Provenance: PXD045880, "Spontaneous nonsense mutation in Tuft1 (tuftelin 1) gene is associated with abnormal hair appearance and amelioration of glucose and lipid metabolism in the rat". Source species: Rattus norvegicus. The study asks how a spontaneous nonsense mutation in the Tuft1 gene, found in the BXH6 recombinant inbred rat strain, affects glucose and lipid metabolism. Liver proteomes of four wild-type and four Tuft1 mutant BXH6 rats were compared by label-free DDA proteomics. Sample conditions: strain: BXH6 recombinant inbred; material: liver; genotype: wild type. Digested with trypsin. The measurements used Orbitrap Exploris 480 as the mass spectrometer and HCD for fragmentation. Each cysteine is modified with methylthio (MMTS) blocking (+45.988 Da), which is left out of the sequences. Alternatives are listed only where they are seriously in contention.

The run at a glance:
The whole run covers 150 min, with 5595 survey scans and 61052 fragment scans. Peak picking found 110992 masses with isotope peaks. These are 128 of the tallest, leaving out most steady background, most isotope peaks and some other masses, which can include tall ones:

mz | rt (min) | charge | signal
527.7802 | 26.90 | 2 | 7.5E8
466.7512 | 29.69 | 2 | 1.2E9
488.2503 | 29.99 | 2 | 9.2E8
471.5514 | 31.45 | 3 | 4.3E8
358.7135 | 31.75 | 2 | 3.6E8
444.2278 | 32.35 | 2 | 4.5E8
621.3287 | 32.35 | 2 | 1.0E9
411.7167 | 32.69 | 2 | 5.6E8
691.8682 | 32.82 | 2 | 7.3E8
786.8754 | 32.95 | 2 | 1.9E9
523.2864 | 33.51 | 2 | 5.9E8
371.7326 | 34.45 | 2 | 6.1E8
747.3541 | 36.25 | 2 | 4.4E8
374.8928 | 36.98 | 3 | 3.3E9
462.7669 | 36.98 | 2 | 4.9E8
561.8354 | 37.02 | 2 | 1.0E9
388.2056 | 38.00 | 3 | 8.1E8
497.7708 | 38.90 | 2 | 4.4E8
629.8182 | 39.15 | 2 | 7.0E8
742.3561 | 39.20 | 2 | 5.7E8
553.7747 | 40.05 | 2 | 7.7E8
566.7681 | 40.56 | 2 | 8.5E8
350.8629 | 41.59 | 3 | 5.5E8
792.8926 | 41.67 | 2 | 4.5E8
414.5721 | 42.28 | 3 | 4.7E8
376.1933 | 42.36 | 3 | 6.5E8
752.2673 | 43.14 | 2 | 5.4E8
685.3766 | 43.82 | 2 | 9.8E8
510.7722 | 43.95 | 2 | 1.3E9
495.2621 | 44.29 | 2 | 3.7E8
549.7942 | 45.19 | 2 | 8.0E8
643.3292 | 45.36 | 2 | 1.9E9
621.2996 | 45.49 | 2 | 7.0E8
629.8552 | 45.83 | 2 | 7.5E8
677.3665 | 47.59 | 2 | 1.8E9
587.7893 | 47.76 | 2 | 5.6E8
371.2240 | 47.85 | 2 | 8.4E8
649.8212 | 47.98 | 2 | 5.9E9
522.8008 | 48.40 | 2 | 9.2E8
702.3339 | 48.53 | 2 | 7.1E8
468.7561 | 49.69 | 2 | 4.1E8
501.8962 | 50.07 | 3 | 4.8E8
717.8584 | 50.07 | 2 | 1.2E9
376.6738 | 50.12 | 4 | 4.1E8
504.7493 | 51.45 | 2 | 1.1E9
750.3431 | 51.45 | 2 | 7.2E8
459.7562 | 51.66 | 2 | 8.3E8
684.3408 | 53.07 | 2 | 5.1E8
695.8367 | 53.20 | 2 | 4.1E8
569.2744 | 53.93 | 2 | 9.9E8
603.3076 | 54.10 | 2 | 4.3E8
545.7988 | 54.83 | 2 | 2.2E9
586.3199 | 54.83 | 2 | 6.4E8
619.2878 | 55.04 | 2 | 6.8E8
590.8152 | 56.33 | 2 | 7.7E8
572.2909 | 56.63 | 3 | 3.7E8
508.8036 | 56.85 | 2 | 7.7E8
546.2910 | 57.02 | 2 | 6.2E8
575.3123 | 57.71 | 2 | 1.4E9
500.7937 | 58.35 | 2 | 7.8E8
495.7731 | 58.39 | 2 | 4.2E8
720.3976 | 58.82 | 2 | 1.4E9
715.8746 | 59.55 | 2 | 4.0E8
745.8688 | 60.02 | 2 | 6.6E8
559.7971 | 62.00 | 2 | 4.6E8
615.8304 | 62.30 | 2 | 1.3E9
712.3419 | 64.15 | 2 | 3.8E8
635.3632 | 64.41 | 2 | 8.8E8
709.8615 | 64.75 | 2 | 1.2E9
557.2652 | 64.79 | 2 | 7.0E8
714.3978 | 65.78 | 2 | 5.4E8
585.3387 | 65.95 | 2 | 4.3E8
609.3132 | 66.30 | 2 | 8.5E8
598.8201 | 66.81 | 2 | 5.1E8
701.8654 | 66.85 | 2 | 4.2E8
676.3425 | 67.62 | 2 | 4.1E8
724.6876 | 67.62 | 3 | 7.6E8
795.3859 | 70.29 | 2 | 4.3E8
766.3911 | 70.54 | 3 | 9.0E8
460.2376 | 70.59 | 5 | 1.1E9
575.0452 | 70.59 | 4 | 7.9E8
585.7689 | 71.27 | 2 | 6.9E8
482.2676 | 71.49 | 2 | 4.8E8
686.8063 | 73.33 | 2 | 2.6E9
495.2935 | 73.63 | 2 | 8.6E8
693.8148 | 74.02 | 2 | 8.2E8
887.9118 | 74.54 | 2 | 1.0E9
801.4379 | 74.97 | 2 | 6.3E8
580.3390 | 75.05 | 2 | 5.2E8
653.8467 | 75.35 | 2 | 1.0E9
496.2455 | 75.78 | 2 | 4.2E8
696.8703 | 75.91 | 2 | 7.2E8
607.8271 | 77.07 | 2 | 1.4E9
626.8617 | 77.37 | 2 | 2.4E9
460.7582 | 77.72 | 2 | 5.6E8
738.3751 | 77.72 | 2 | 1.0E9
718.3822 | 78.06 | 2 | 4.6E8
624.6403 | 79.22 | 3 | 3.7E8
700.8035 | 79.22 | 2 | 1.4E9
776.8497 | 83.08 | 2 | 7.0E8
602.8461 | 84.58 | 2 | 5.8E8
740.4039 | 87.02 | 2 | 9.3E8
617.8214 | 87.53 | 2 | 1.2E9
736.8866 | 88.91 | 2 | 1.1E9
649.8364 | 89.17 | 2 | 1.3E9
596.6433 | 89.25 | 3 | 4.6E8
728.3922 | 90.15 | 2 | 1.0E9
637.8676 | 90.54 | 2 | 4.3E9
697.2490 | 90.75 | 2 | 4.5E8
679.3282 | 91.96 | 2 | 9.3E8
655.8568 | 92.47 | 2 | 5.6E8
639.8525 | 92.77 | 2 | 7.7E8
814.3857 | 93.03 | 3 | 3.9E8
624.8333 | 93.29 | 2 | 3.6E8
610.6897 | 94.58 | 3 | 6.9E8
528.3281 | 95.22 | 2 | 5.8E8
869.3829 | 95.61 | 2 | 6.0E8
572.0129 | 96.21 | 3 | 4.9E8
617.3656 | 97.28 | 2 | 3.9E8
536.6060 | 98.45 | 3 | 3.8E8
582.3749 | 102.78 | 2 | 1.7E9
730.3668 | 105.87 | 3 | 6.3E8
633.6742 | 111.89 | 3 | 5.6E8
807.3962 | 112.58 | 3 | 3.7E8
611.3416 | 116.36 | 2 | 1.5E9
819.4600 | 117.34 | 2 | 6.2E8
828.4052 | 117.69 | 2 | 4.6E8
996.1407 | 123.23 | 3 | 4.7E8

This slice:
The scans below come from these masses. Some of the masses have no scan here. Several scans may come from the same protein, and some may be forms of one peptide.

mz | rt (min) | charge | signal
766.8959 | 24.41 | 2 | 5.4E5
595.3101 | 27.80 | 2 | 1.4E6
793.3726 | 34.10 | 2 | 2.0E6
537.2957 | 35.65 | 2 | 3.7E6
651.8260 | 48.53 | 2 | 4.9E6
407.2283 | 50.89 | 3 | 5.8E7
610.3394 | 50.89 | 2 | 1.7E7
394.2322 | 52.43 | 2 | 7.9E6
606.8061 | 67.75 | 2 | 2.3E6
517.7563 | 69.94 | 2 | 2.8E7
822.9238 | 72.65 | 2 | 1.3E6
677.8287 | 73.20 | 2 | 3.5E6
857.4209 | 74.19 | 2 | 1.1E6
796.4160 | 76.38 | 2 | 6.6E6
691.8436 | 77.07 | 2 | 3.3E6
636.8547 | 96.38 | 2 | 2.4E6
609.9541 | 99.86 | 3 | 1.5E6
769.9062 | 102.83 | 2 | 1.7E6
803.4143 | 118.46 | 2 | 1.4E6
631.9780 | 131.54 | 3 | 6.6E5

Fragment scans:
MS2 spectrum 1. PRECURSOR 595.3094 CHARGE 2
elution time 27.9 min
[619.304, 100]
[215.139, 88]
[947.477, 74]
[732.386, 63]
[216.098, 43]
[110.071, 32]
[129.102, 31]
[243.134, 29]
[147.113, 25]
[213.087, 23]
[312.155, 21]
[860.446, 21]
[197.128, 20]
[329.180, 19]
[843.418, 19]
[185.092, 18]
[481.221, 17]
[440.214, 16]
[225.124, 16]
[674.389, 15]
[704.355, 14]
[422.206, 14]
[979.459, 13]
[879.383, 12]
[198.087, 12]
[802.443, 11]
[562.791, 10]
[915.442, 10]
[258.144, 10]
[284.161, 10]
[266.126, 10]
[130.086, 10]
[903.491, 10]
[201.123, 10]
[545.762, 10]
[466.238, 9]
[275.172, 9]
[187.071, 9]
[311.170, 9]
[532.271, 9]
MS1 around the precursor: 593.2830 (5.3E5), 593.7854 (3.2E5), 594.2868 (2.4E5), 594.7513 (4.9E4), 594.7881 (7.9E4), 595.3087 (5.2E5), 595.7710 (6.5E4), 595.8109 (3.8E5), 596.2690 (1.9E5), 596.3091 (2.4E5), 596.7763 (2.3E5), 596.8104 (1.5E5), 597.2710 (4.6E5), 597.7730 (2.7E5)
Ranked matches: {"ELSQISQEQK": "99%"}
Protein: Cingulin-like 1 (Cgnl1, A0ABK0LKA5)
Annotation: [(147.11, "y1"), (275.17, "y2"), (532.27, "y4"), (619.30, "y5"), (732.39, "y6"), (860.45, "y7"), (947.48, "y8"), (243.13, "b2"), (915.44, "b8"), (129.10, "y1-H2O"), (130.09, "y1-NH3"), (258.14, "y2-NH3"), (843.42, "y7-NH3"), (225.12, "b2-H2O"), (312.16, "b3-H2O"), (440.21, "b4-H2O"), (215.14, "a2"), (198.09, "int SQ-H2O"), (201.12, "int LS"), (216.10, "int SQ"), (311.17, "int LSQ-H2O"), (329.18, "int LSQ")]

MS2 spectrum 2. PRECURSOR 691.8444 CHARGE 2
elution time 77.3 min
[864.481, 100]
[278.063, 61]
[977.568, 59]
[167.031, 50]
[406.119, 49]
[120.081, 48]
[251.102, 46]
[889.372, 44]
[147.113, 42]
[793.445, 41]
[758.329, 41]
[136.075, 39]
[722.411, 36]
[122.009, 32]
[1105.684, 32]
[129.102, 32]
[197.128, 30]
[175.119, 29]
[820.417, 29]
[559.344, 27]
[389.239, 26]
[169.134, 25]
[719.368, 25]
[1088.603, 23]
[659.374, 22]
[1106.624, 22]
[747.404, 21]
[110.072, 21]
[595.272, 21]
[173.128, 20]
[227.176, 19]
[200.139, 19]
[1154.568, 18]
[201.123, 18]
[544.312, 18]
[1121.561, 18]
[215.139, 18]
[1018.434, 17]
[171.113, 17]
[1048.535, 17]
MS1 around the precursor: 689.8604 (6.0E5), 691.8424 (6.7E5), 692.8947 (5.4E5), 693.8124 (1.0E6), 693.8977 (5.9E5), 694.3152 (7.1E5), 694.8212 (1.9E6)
Ranked matches: {"CQQLAAYGILEK": "99%"}
Protein: COP9 signalosome complex subunit 4 (Cops4, Q68FS2)
Annotation: [(147.11, "y1"), (389.24, "y3"), (559.34, "y5"), (722.41, "y6"), (793.45, "y7"), (864.48, "y8"), (977.57, "y9"), (278.06, "b2"), (406.12, "b3"), (129.10, "y1-H2O"), (1088.60, "y10-NH3"), (544.31, "y10-H2O++"), (122.01, "a1"), (171.11, "int GI"), (227.18, "int IL"), (136.08, "imm(Y)")]

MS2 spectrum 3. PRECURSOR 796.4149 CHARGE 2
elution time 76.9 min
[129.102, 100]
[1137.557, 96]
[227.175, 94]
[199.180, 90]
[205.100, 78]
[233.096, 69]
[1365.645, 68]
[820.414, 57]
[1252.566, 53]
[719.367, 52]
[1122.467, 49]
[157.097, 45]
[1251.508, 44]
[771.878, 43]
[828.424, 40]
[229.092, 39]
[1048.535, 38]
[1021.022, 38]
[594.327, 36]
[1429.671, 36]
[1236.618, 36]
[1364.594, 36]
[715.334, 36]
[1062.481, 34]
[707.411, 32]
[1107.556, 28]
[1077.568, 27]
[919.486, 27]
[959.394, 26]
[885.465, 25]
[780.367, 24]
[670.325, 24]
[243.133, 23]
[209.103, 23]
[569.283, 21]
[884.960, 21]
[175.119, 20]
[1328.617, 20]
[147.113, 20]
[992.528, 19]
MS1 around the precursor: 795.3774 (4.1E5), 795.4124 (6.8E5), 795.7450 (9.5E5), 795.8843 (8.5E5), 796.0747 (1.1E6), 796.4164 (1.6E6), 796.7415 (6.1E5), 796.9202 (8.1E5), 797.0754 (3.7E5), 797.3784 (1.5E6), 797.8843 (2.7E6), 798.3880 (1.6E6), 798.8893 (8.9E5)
Ranked matches: {"LLEEDDAVIGVQYK": "99%"}
Protein: Squalene monooxygenase (Sqle, P52020)
Annotation: [(147.11, "y1"), (594.33, "y5"), (707.41, "y6"), (992.53, "y9"), (1107.56, "y10"), (1236.62, "y11"), (1365.65, "y12"), (227.18, "b2"), (129.10, "y1-H2O"), (199.18, "a2")]

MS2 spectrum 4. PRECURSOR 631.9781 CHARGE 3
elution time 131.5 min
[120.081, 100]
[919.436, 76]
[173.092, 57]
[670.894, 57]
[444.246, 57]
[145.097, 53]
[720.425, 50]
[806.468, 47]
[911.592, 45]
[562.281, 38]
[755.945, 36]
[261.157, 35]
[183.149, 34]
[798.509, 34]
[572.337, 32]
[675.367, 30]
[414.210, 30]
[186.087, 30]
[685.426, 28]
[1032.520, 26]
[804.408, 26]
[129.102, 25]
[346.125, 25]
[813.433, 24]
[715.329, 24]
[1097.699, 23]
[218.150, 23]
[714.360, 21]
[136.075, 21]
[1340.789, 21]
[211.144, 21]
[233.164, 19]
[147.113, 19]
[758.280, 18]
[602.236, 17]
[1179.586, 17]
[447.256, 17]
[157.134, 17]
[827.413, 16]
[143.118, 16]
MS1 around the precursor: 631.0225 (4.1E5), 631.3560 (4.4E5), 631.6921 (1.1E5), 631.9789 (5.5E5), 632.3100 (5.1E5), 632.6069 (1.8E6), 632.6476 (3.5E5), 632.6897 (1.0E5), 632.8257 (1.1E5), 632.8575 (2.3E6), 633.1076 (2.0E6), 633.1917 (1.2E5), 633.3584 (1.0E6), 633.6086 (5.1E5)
Ranked matches: {"ANAPCVIFIDELDSVGGK": "99%"}
Protein: ATP-dependent zinc metalloprotease YME1L1 (Yme1l1, Q925S8)
Annotation: [(147.11, "y1"), (261.16, "y3"), (447.26, "y5"), (562.28, "y6"), (675.37, "y7"), (804.41, "y8"), (919.44, "y9"), (1032.52, "y10"), (1179.59, "y11"), (186.09, "b2"), (602.24, "b6"), (715.33, "b7"), (129.10, "y1-H2O"), (346.13, "int PCV"), (120.08, "imm(F)")]

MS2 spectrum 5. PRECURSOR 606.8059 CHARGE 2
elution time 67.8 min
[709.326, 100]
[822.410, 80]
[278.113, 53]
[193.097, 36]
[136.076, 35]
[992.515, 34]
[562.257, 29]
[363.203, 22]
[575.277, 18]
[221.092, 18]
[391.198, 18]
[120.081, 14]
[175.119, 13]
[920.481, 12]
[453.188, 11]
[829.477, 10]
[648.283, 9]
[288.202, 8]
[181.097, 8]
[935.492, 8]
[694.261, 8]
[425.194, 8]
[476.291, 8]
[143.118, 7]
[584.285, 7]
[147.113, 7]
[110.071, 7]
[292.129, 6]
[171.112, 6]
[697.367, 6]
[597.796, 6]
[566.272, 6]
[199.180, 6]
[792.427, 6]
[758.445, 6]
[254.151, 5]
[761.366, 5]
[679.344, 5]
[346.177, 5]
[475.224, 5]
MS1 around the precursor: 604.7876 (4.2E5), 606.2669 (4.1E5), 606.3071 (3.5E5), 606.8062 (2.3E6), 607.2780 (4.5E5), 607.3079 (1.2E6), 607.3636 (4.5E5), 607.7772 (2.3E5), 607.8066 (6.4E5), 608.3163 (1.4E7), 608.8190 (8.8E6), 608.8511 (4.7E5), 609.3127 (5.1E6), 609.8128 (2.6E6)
Ranked matches: {"GYGLIFSNGER": "99%"}
Protein: Cytochrome P450 2C23 (Cyp2c23, P24470)
Annotation: [(175.12, "y1"), (475.22, "y4"), (562.26, "y5"), (709.33, "y6"), (822.41, "y7"), (935.49, "y8"), (992.52, "y9"), (221.09, "b2"), (278.11, "b3"), (391.20, "b4"), (193.10, "a2"), (363.20, "a4"), (597.80, "p-H2O++"), (143.12, "int GL-CO"), (171.11, "int GL"), (120.08, "imm(F)"), (136.08, "imm(Y)")]

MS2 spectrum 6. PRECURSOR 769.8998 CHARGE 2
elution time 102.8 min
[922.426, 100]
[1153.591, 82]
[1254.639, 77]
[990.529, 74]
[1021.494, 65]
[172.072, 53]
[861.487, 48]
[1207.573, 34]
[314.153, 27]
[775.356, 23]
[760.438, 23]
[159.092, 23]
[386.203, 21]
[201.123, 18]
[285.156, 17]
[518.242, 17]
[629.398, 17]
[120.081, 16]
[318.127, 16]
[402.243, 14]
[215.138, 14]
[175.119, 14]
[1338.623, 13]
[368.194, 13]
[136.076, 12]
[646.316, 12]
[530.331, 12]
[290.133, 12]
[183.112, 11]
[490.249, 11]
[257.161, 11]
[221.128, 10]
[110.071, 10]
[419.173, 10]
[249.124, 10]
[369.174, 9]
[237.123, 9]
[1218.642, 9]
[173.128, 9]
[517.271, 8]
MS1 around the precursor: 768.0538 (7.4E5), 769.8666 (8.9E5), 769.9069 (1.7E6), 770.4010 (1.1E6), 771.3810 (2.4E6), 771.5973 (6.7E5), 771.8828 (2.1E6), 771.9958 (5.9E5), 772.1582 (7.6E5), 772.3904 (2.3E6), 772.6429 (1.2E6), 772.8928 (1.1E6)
Ranked matches: {"GNITYETMVEILR": "99%"}
Protein: Secernin 3 (Scrn3, A0A0G2K189)
Annotation: [(175.12, "y1"), (530.33, "y4"), (629.40, "y5"), (760.44, "y6"), (861.49, "y7"), (990.53, "y8"), (1153.59, "y9"), (1254.64, "y10"), (172.07, "b2"), (285.16, "b3"), (386.20, "b4"), (368.19, "b4-H2O"), (369.17, "b4-NH3"), (257.16, "a3"), (215.14, "int IT"), (136.08, "imm(Y)")]

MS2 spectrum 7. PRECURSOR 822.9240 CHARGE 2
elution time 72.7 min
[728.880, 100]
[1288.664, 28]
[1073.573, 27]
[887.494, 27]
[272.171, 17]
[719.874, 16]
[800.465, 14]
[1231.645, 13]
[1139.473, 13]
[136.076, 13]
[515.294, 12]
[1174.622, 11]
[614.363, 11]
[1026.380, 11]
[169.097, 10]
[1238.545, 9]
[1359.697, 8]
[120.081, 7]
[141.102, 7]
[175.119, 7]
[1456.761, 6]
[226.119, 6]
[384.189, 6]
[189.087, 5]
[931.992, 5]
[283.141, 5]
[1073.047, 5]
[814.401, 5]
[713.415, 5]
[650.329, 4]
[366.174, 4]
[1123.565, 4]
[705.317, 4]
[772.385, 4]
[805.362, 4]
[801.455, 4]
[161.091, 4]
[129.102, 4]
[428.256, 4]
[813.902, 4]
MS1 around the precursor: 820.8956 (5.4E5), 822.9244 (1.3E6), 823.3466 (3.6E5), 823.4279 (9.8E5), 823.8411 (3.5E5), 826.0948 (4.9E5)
Ranked matches: {"TSPAGGTWSSVVSGVPR": "99%"}
Protein: Ataxin 2 (Atxn2, A0A8I5ZRB2)
Annotation: [(175.12, "y1"), (272.17, "y2"), (428.26, "y4"), (515.29, "y5"), (614.36, "y6"), (800.47, "y8"), (887.49, "y9"), (1073.57, "y10"), (1174.62, "y11"), (1231.65, "y12"), (1288.66, "y13"), (1359.70, "y14"), (1456.76, "y15"), (728.88, "y15++"), (189.09, "b2"), (719.87, "y15-H2O++"), (161.09, "a2"), (814.40, "p-NH3++"), (141.10, "int PA-CO"), (169.10, "int PA"), (226.12, "int PAG"), (283.14, "int PAGG"), (384.19, "int PAGGT")]

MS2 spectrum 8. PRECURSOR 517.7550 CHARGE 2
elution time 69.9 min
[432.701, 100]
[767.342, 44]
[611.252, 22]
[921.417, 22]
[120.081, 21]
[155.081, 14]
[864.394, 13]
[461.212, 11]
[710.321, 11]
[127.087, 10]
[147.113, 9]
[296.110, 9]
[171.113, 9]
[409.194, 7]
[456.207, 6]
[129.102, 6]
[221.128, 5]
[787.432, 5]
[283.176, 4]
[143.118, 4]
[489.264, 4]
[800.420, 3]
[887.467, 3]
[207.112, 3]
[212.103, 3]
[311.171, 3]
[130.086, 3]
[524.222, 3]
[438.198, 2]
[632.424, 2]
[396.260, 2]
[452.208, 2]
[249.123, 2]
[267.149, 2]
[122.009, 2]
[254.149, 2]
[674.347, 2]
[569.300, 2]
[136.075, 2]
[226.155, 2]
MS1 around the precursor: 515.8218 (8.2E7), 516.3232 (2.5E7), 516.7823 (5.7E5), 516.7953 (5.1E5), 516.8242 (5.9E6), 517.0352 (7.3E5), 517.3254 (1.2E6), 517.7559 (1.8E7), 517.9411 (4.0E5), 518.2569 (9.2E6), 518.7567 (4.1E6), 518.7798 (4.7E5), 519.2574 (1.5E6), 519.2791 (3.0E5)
Ranked matches: {"LGPGVSDICK": "99%"}
Protein: Prosaposin (Psap, P10960)
Annotation: [(147.11, "y1"), (296.11, "y2"), (409.19, "y3"), (524.22, "y4"), (611.25, "y5"), (710.32, "y6"), (767.34, "y7"), (864.39, "y8"), (432.70, "y8++"), (921.42, "y9"), (461.21, "y9++"), (171.11, "b2"), (129.10, "y1-H2O"), (130.09, "y1-NH3"), (452.21, "y9-H2O++"), (143.12, "a2"), (127.09, "int GP-CO"), (155.08, "int GP"), (212.10, "int GPG"), (254.15, "int PGV"), (311.17, "int GPGV"), (456.21, "int PGVSD")]

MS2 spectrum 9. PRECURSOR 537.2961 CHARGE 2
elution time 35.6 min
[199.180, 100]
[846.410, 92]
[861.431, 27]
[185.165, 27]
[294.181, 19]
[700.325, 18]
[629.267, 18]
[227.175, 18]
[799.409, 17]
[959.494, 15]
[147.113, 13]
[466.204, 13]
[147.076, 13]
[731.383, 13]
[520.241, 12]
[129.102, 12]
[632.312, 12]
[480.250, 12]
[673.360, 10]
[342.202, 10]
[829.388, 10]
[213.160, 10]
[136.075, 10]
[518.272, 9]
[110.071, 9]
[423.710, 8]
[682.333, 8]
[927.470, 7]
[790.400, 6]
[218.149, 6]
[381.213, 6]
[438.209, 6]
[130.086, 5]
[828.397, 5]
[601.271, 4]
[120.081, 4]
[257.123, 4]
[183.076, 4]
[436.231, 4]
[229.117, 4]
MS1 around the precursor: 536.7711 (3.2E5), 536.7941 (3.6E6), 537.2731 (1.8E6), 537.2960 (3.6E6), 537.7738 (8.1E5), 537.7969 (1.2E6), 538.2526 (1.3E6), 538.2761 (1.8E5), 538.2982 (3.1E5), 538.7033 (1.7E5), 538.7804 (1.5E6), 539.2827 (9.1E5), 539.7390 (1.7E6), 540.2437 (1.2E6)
Ranked matches: {"LIDVNHYAK picked at isotope +1": "90%"}
Protein: Spectrin alpha chain, non-erythrocytic 1 (Sptan1, P16086)
Annotation: [(147.11, "y1"), (218.15, "y2"), (381.21, "y3"), (518.27, "y4"), (632.31, "y5"), (731.38, "y6"), (846.41, "y7"), (423.71, "y7++"), (959.49, "y8"), (480.25, "y8++"), (227.18, "b2"), (342.20, "b3"), (129.10, "y1-H2O"), (130.09, "y1-NH3"), (828.40, "y7-H2O"), (829.39, "y7-NH3"), (199.18, "a2"), (229.12, "int ID"), (466.20, "int DVNH"), (110.07, "imm(H)"), (136.08, "imm(Y)")]

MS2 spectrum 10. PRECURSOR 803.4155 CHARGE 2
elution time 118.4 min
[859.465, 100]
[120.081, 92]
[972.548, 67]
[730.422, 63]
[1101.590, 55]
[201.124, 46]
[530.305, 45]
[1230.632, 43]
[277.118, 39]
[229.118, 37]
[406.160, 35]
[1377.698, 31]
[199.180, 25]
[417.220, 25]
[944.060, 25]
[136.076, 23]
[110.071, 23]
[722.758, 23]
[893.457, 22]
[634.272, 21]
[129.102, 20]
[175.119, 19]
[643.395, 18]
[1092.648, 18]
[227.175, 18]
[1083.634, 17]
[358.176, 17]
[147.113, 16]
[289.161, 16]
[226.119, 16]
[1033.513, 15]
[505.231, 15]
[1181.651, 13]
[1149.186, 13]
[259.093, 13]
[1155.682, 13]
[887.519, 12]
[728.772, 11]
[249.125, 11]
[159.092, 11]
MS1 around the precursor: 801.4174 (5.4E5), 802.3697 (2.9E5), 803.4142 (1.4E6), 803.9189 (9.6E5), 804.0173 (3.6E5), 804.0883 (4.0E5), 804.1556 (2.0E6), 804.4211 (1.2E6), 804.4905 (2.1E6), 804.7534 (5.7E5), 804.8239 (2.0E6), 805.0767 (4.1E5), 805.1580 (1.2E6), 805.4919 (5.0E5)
Ranked matches: {"EVFEEIESILQNR": "99%"}
Protein: Secernin 3 (Scrn3, A0A0G2K189)
Annotation: [(175.12, "y1"), (289.16, "y2"), (417.22, "y3"), (530.31, "y4"), (643.40, "y5"), (730.42, "y6"), (859.47, "y7"), (972.55, "y8"), (1101.59, "y9"), (1230.63, "y10"), (1377.70, "y11"), (229.12, "b2"), (505.23, "b4"), (634.27, "b5"), (358.18, "b3-H2O"), (201.12, "a2"), (199.18, "int IL-CO"), (227.18, "int IL"), (249.13, "int FE-CO"), (259.09, "int EE"), (277.12, "int FE"), (406.16, "int FEE"), (120.08, "imm(F)")]

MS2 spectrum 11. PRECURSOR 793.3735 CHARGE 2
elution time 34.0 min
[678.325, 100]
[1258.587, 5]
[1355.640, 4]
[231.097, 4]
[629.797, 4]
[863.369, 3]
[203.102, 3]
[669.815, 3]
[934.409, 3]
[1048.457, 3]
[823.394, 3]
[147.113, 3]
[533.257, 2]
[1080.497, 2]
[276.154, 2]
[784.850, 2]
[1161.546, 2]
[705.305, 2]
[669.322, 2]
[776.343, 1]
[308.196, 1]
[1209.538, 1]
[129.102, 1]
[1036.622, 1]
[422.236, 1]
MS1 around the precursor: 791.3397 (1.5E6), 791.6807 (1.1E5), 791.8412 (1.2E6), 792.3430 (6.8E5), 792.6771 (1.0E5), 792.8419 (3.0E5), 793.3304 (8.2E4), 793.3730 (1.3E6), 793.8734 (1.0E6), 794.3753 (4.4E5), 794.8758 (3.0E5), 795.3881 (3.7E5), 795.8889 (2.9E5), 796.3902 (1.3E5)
Ranked matches: {"TEPPLNASAGDQEEK": "99%"}
Protein: Hypoxia up-regulated protein 1 (Hyou1, Q63617)
Annotation: [(147.11, "y1"), (276.15, "y2"), (533.26, "y4"), (705.31, "y6"), (776.34, "y7"), (863.37, "y8"), (934.41, "y9"), (1048.46, "y10"), (1161.55, "y11"), (1258.59, "y12"), (629.80, "y12++"), (1355.64, "y13"), (678.33, "y13++"), (231.10, "b2"), (129.10, "y1-H2O"), (669.32, "y13-H2O++"), (669.82, "y13-NH3++"), (203.10, "a2"), (784.85, "p-NH3++"), (308.20, "int PPL"), (422.24, "int PPLN")]

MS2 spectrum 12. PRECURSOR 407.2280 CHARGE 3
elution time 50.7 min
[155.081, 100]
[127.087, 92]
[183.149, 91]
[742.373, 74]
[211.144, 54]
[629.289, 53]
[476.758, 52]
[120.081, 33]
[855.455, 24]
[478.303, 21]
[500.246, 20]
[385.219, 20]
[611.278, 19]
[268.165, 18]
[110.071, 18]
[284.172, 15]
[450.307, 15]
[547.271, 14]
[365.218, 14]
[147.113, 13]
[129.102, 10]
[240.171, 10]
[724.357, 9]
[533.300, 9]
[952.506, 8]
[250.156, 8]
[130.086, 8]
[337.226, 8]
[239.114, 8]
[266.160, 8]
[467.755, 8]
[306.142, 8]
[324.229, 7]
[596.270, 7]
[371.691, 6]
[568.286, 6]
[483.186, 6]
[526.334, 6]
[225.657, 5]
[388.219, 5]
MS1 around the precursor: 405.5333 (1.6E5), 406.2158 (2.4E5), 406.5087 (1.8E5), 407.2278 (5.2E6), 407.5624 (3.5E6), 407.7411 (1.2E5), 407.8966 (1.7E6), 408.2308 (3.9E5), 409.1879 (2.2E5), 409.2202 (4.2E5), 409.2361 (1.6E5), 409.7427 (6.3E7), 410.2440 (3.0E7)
Ranked matches: {"GPLPIIEDTHK": "99%"}
Protein: Cytochrome P450 2C23 (Cyp2c23, P24470)
Annotation: [(147.11, "y1"), (284.17, "y2"), (385.22, "y3"), (500.25, "y4"), (629.29, "y5"), (742.37, "y6"), (371.69, "y6++"), (855.46, "y7"), (952.51, "y8"), (476.76, "y8++"), (533.30, "y9++"), (388.22, "y10+++"), (155.08, "b2"), (268.17, "b3"), (365.22, "b4"), (478.30, "b5"), (129.10, "y1-H2O"), (130.09, "y1-NH3"), (266.16, "y2-H2O"), (611.28, "y5-H2O"), (306.14, "y5-H2O++"), (724.36, "y6-H2O"), (467.76, "y8-H2O++"), (250.16, "b3-H2O"), (127.09, "a2"), (240.17, "a3"), (337.23, "a4"), (450.31, "a5"), (183.15, "int PL-CO"), (211.14, "int PL"), (239.11, "int TH"), (324.23, "int LPI"), (483.19, "int EDTH"), (110.07, "imm(H)")]

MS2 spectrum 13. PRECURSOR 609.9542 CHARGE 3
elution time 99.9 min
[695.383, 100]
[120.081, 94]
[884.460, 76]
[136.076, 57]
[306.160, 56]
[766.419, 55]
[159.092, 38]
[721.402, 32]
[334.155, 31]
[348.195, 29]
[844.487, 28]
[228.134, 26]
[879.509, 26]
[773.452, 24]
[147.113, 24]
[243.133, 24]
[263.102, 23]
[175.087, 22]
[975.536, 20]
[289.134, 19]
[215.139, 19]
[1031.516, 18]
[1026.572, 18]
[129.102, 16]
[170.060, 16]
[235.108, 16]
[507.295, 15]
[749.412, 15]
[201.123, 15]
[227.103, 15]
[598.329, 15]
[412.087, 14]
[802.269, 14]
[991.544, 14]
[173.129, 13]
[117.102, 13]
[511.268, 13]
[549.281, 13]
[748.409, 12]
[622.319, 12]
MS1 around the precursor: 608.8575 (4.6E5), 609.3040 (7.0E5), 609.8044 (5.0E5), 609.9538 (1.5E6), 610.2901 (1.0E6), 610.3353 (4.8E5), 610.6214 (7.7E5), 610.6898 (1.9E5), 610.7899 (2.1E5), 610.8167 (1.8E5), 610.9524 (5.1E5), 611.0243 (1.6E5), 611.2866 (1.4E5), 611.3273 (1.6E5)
Ranked matches: {"VQCCLYFIAPSGHGLK": "90%"}
Protein: Septin-7 (Septin7, Q9WVC0)
Annotation: [(147.11, "y1"), (598.33, "y6"), (695.38, "y7"), (348.20, "y7++"), (766.42, "y8"), (879.51, "y9"), (1026.57, "y10"), (228.13, "b2"), (802.27, "b6"), (129.10, "y1-H2O"), (748.41, "y8-H2O"), (412.09, "int CCL"), (549.28, "int PSGHGL"), (120.08, "imm(F)"), (136.08, "imm(Y)")]

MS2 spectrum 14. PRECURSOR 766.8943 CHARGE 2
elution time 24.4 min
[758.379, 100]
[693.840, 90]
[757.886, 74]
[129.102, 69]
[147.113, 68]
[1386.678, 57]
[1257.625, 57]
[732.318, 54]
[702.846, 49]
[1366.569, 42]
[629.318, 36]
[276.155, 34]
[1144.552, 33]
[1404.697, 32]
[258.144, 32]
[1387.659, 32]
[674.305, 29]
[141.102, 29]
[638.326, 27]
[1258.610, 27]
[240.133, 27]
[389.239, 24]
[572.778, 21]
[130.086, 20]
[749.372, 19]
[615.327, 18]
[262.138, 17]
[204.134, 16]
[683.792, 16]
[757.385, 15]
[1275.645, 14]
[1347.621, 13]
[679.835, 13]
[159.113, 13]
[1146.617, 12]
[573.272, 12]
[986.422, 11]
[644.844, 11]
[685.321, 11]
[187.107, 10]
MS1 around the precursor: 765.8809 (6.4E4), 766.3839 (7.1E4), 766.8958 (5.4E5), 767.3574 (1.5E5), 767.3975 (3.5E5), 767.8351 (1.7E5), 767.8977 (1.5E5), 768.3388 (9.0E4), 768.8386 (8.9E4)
Ranked matches: {"KEETLREEELEK": "99%"}
Protein: Small ribosomal subunit protein mS25 (Mrps25, Q4QR80)
Annotation: [(147.11, "y1"), (276.16, "y2"), (389.24, "y3"), (1275.65, "y10"), (638.33, "y10++"), (1404.70, "y11"), (702.85, "y11++"), (258.14, "b2"), (1144.55, "b9"), (572.78, "b9++"), (1257.63, "b10"), (629.32, "b10++"), (1386.68, "b11"), (693.84, "b11++"), (129.10, "y1-H2O"), (130.09, "y1-NH3"), (1258.61, "y10-NH3"), (1387.66, "y11-NH3"), (240.13, "b2-H2O"), (685.32, "b11-NH3++"), (757.89, "p-H2O++"), (758.38, "p-NH3++")]

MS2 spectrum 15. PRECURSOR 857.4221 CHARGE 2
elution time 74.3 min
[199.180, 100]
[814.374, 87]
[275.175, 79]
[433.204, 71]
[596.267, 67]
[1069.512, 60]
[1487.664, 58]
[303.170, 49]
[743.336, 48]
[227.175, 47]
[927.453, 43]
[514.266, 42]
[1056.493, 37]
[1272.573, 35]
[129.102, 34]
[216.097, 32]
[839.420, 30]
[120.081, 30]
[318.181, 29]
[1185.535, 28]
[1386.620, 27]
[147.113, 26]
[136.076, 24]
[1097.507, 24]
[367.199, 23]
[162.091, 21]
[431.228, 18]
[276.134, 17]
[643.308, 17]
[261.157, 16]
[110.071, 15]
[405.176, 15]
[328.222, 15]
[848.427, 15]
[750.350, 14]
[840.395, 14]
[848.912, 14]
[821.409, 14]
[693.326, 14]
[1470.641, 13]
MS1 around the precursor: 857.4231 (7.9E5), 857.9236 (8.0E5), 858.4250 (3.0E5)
Ranked matches: {"FQELVLQYEESGGSK": "90%"}
Protein: tRNA 4-demethylwyosine synthase (AdoMet-dependent) (Tyw1, A0ABZ3NNP0)
Annotation: [(147.11, "y1"), (1097.51, "y10"), (276.13, "b2"), (405.18, "b3"), (129.10, "y1-H2O"), (848.43, "p-H2O++"), (848.91, "p-NH3++"), (120.08, "imm(F)"), (136.08, "imm(Y)")]

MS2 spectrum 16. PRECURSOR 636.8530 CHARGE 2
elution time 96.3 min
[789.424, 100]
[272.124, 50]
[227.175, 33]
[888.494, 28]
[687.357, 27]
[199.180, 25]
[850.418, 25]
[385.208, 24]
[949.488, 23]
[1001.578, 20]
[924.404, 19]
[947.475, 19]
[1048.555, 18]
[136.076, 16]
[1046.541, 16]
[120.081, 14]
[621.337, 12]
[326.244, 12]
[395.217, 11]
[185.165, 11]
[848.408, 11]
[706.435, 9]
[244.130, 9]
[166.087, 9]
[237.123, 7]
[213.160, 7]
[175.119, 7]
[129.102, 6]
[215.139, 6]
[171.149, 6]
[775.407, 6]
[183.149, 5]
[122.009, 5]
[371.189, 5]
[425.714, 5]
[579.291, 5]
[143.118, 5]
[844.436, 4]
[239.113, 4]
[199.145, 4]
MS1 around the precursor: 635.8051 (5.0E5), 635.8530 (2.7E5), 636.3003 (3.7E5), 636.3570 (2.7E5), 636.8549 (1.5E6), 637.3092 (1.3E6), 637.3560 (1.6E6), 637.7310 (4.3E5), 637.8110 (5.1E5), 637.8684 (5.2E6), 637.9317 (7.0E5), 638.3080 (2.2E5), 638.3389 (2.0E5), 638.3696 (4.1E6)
Ranked matches: {"DGVIVPIFQER": "99%"}
Protein: Tissue alpha-L-fucosidase (Fuca1, P17164)
Annotation: [(175.12, "y1"), (579.29, "y4"), (789.42, "y6"), (395.22, "y6++"), (888.49, "y7"), (1001.58, "y8"), (272.12, "b3"), (385.21, "b4"), (244.13, "a3"), (185.17, "int VI-CO"), (213.16, "int VI"), (120.08, "imm(F)")]

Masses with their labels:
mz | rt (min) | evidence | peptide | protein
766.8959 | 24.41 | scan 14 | KEETLREEELEK | Mrps25
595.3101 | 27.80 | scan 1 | ELSQISQEQK | Cgnl1
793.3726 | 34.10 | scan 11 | TEPPLNASAGDQEEK | Hyou1
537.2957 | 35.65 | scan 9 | LIDVNHYAK picked at isotope +1 | Sptan1
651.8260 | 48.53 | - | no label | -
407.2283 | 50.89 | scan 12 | GPLPIIEDTHK | Cyp2c23
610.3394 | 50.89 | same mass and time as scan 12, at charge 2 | GPLPIIEDTHK | Cyp2c23
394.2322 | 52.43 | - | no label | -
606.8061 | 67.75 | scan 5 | GYGLIFSNGER | Cyp2c23
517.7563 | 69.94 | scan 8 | LGPGVSDICK | Psap
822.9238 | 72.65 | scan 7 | TSPAGGTWSSVVSGVPR | Atxn2
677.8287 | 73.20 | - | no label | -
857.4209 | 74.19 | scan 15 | FQELVLQYEESGGSK | Tyw1
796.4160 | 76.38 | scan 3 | LLEEDDAVIGVQYK | Sqle
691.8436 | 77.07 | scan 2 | CQQLAAYGILEK | Cops4
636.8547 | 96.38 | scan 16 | DGVIVPIFQER | Fuca1
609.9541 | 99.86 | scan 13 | VQCCLYFIAPSGHGLK | Septin7
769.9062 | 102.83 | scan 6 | GNITYETMVEILR | Scrn3
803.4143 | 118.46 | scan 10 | EVFEEIESILQNR | Scrn3
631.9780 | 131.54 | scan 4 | ANAPCVIFIDELDSVGGK | Yme1l1

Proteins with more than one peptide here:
- Scans 5 and 12: 2 peptides of Cytochrome P450 2C23 (Cyp2c23, P24470). These scans cover residues 102-123 of its 494 residues.
- Scans 6 and 10: 2 peptides of Secernin 3 (Scrn3, A0A0G2K189). These scans cover residues 250-262 and 378-390 of its 418 residues.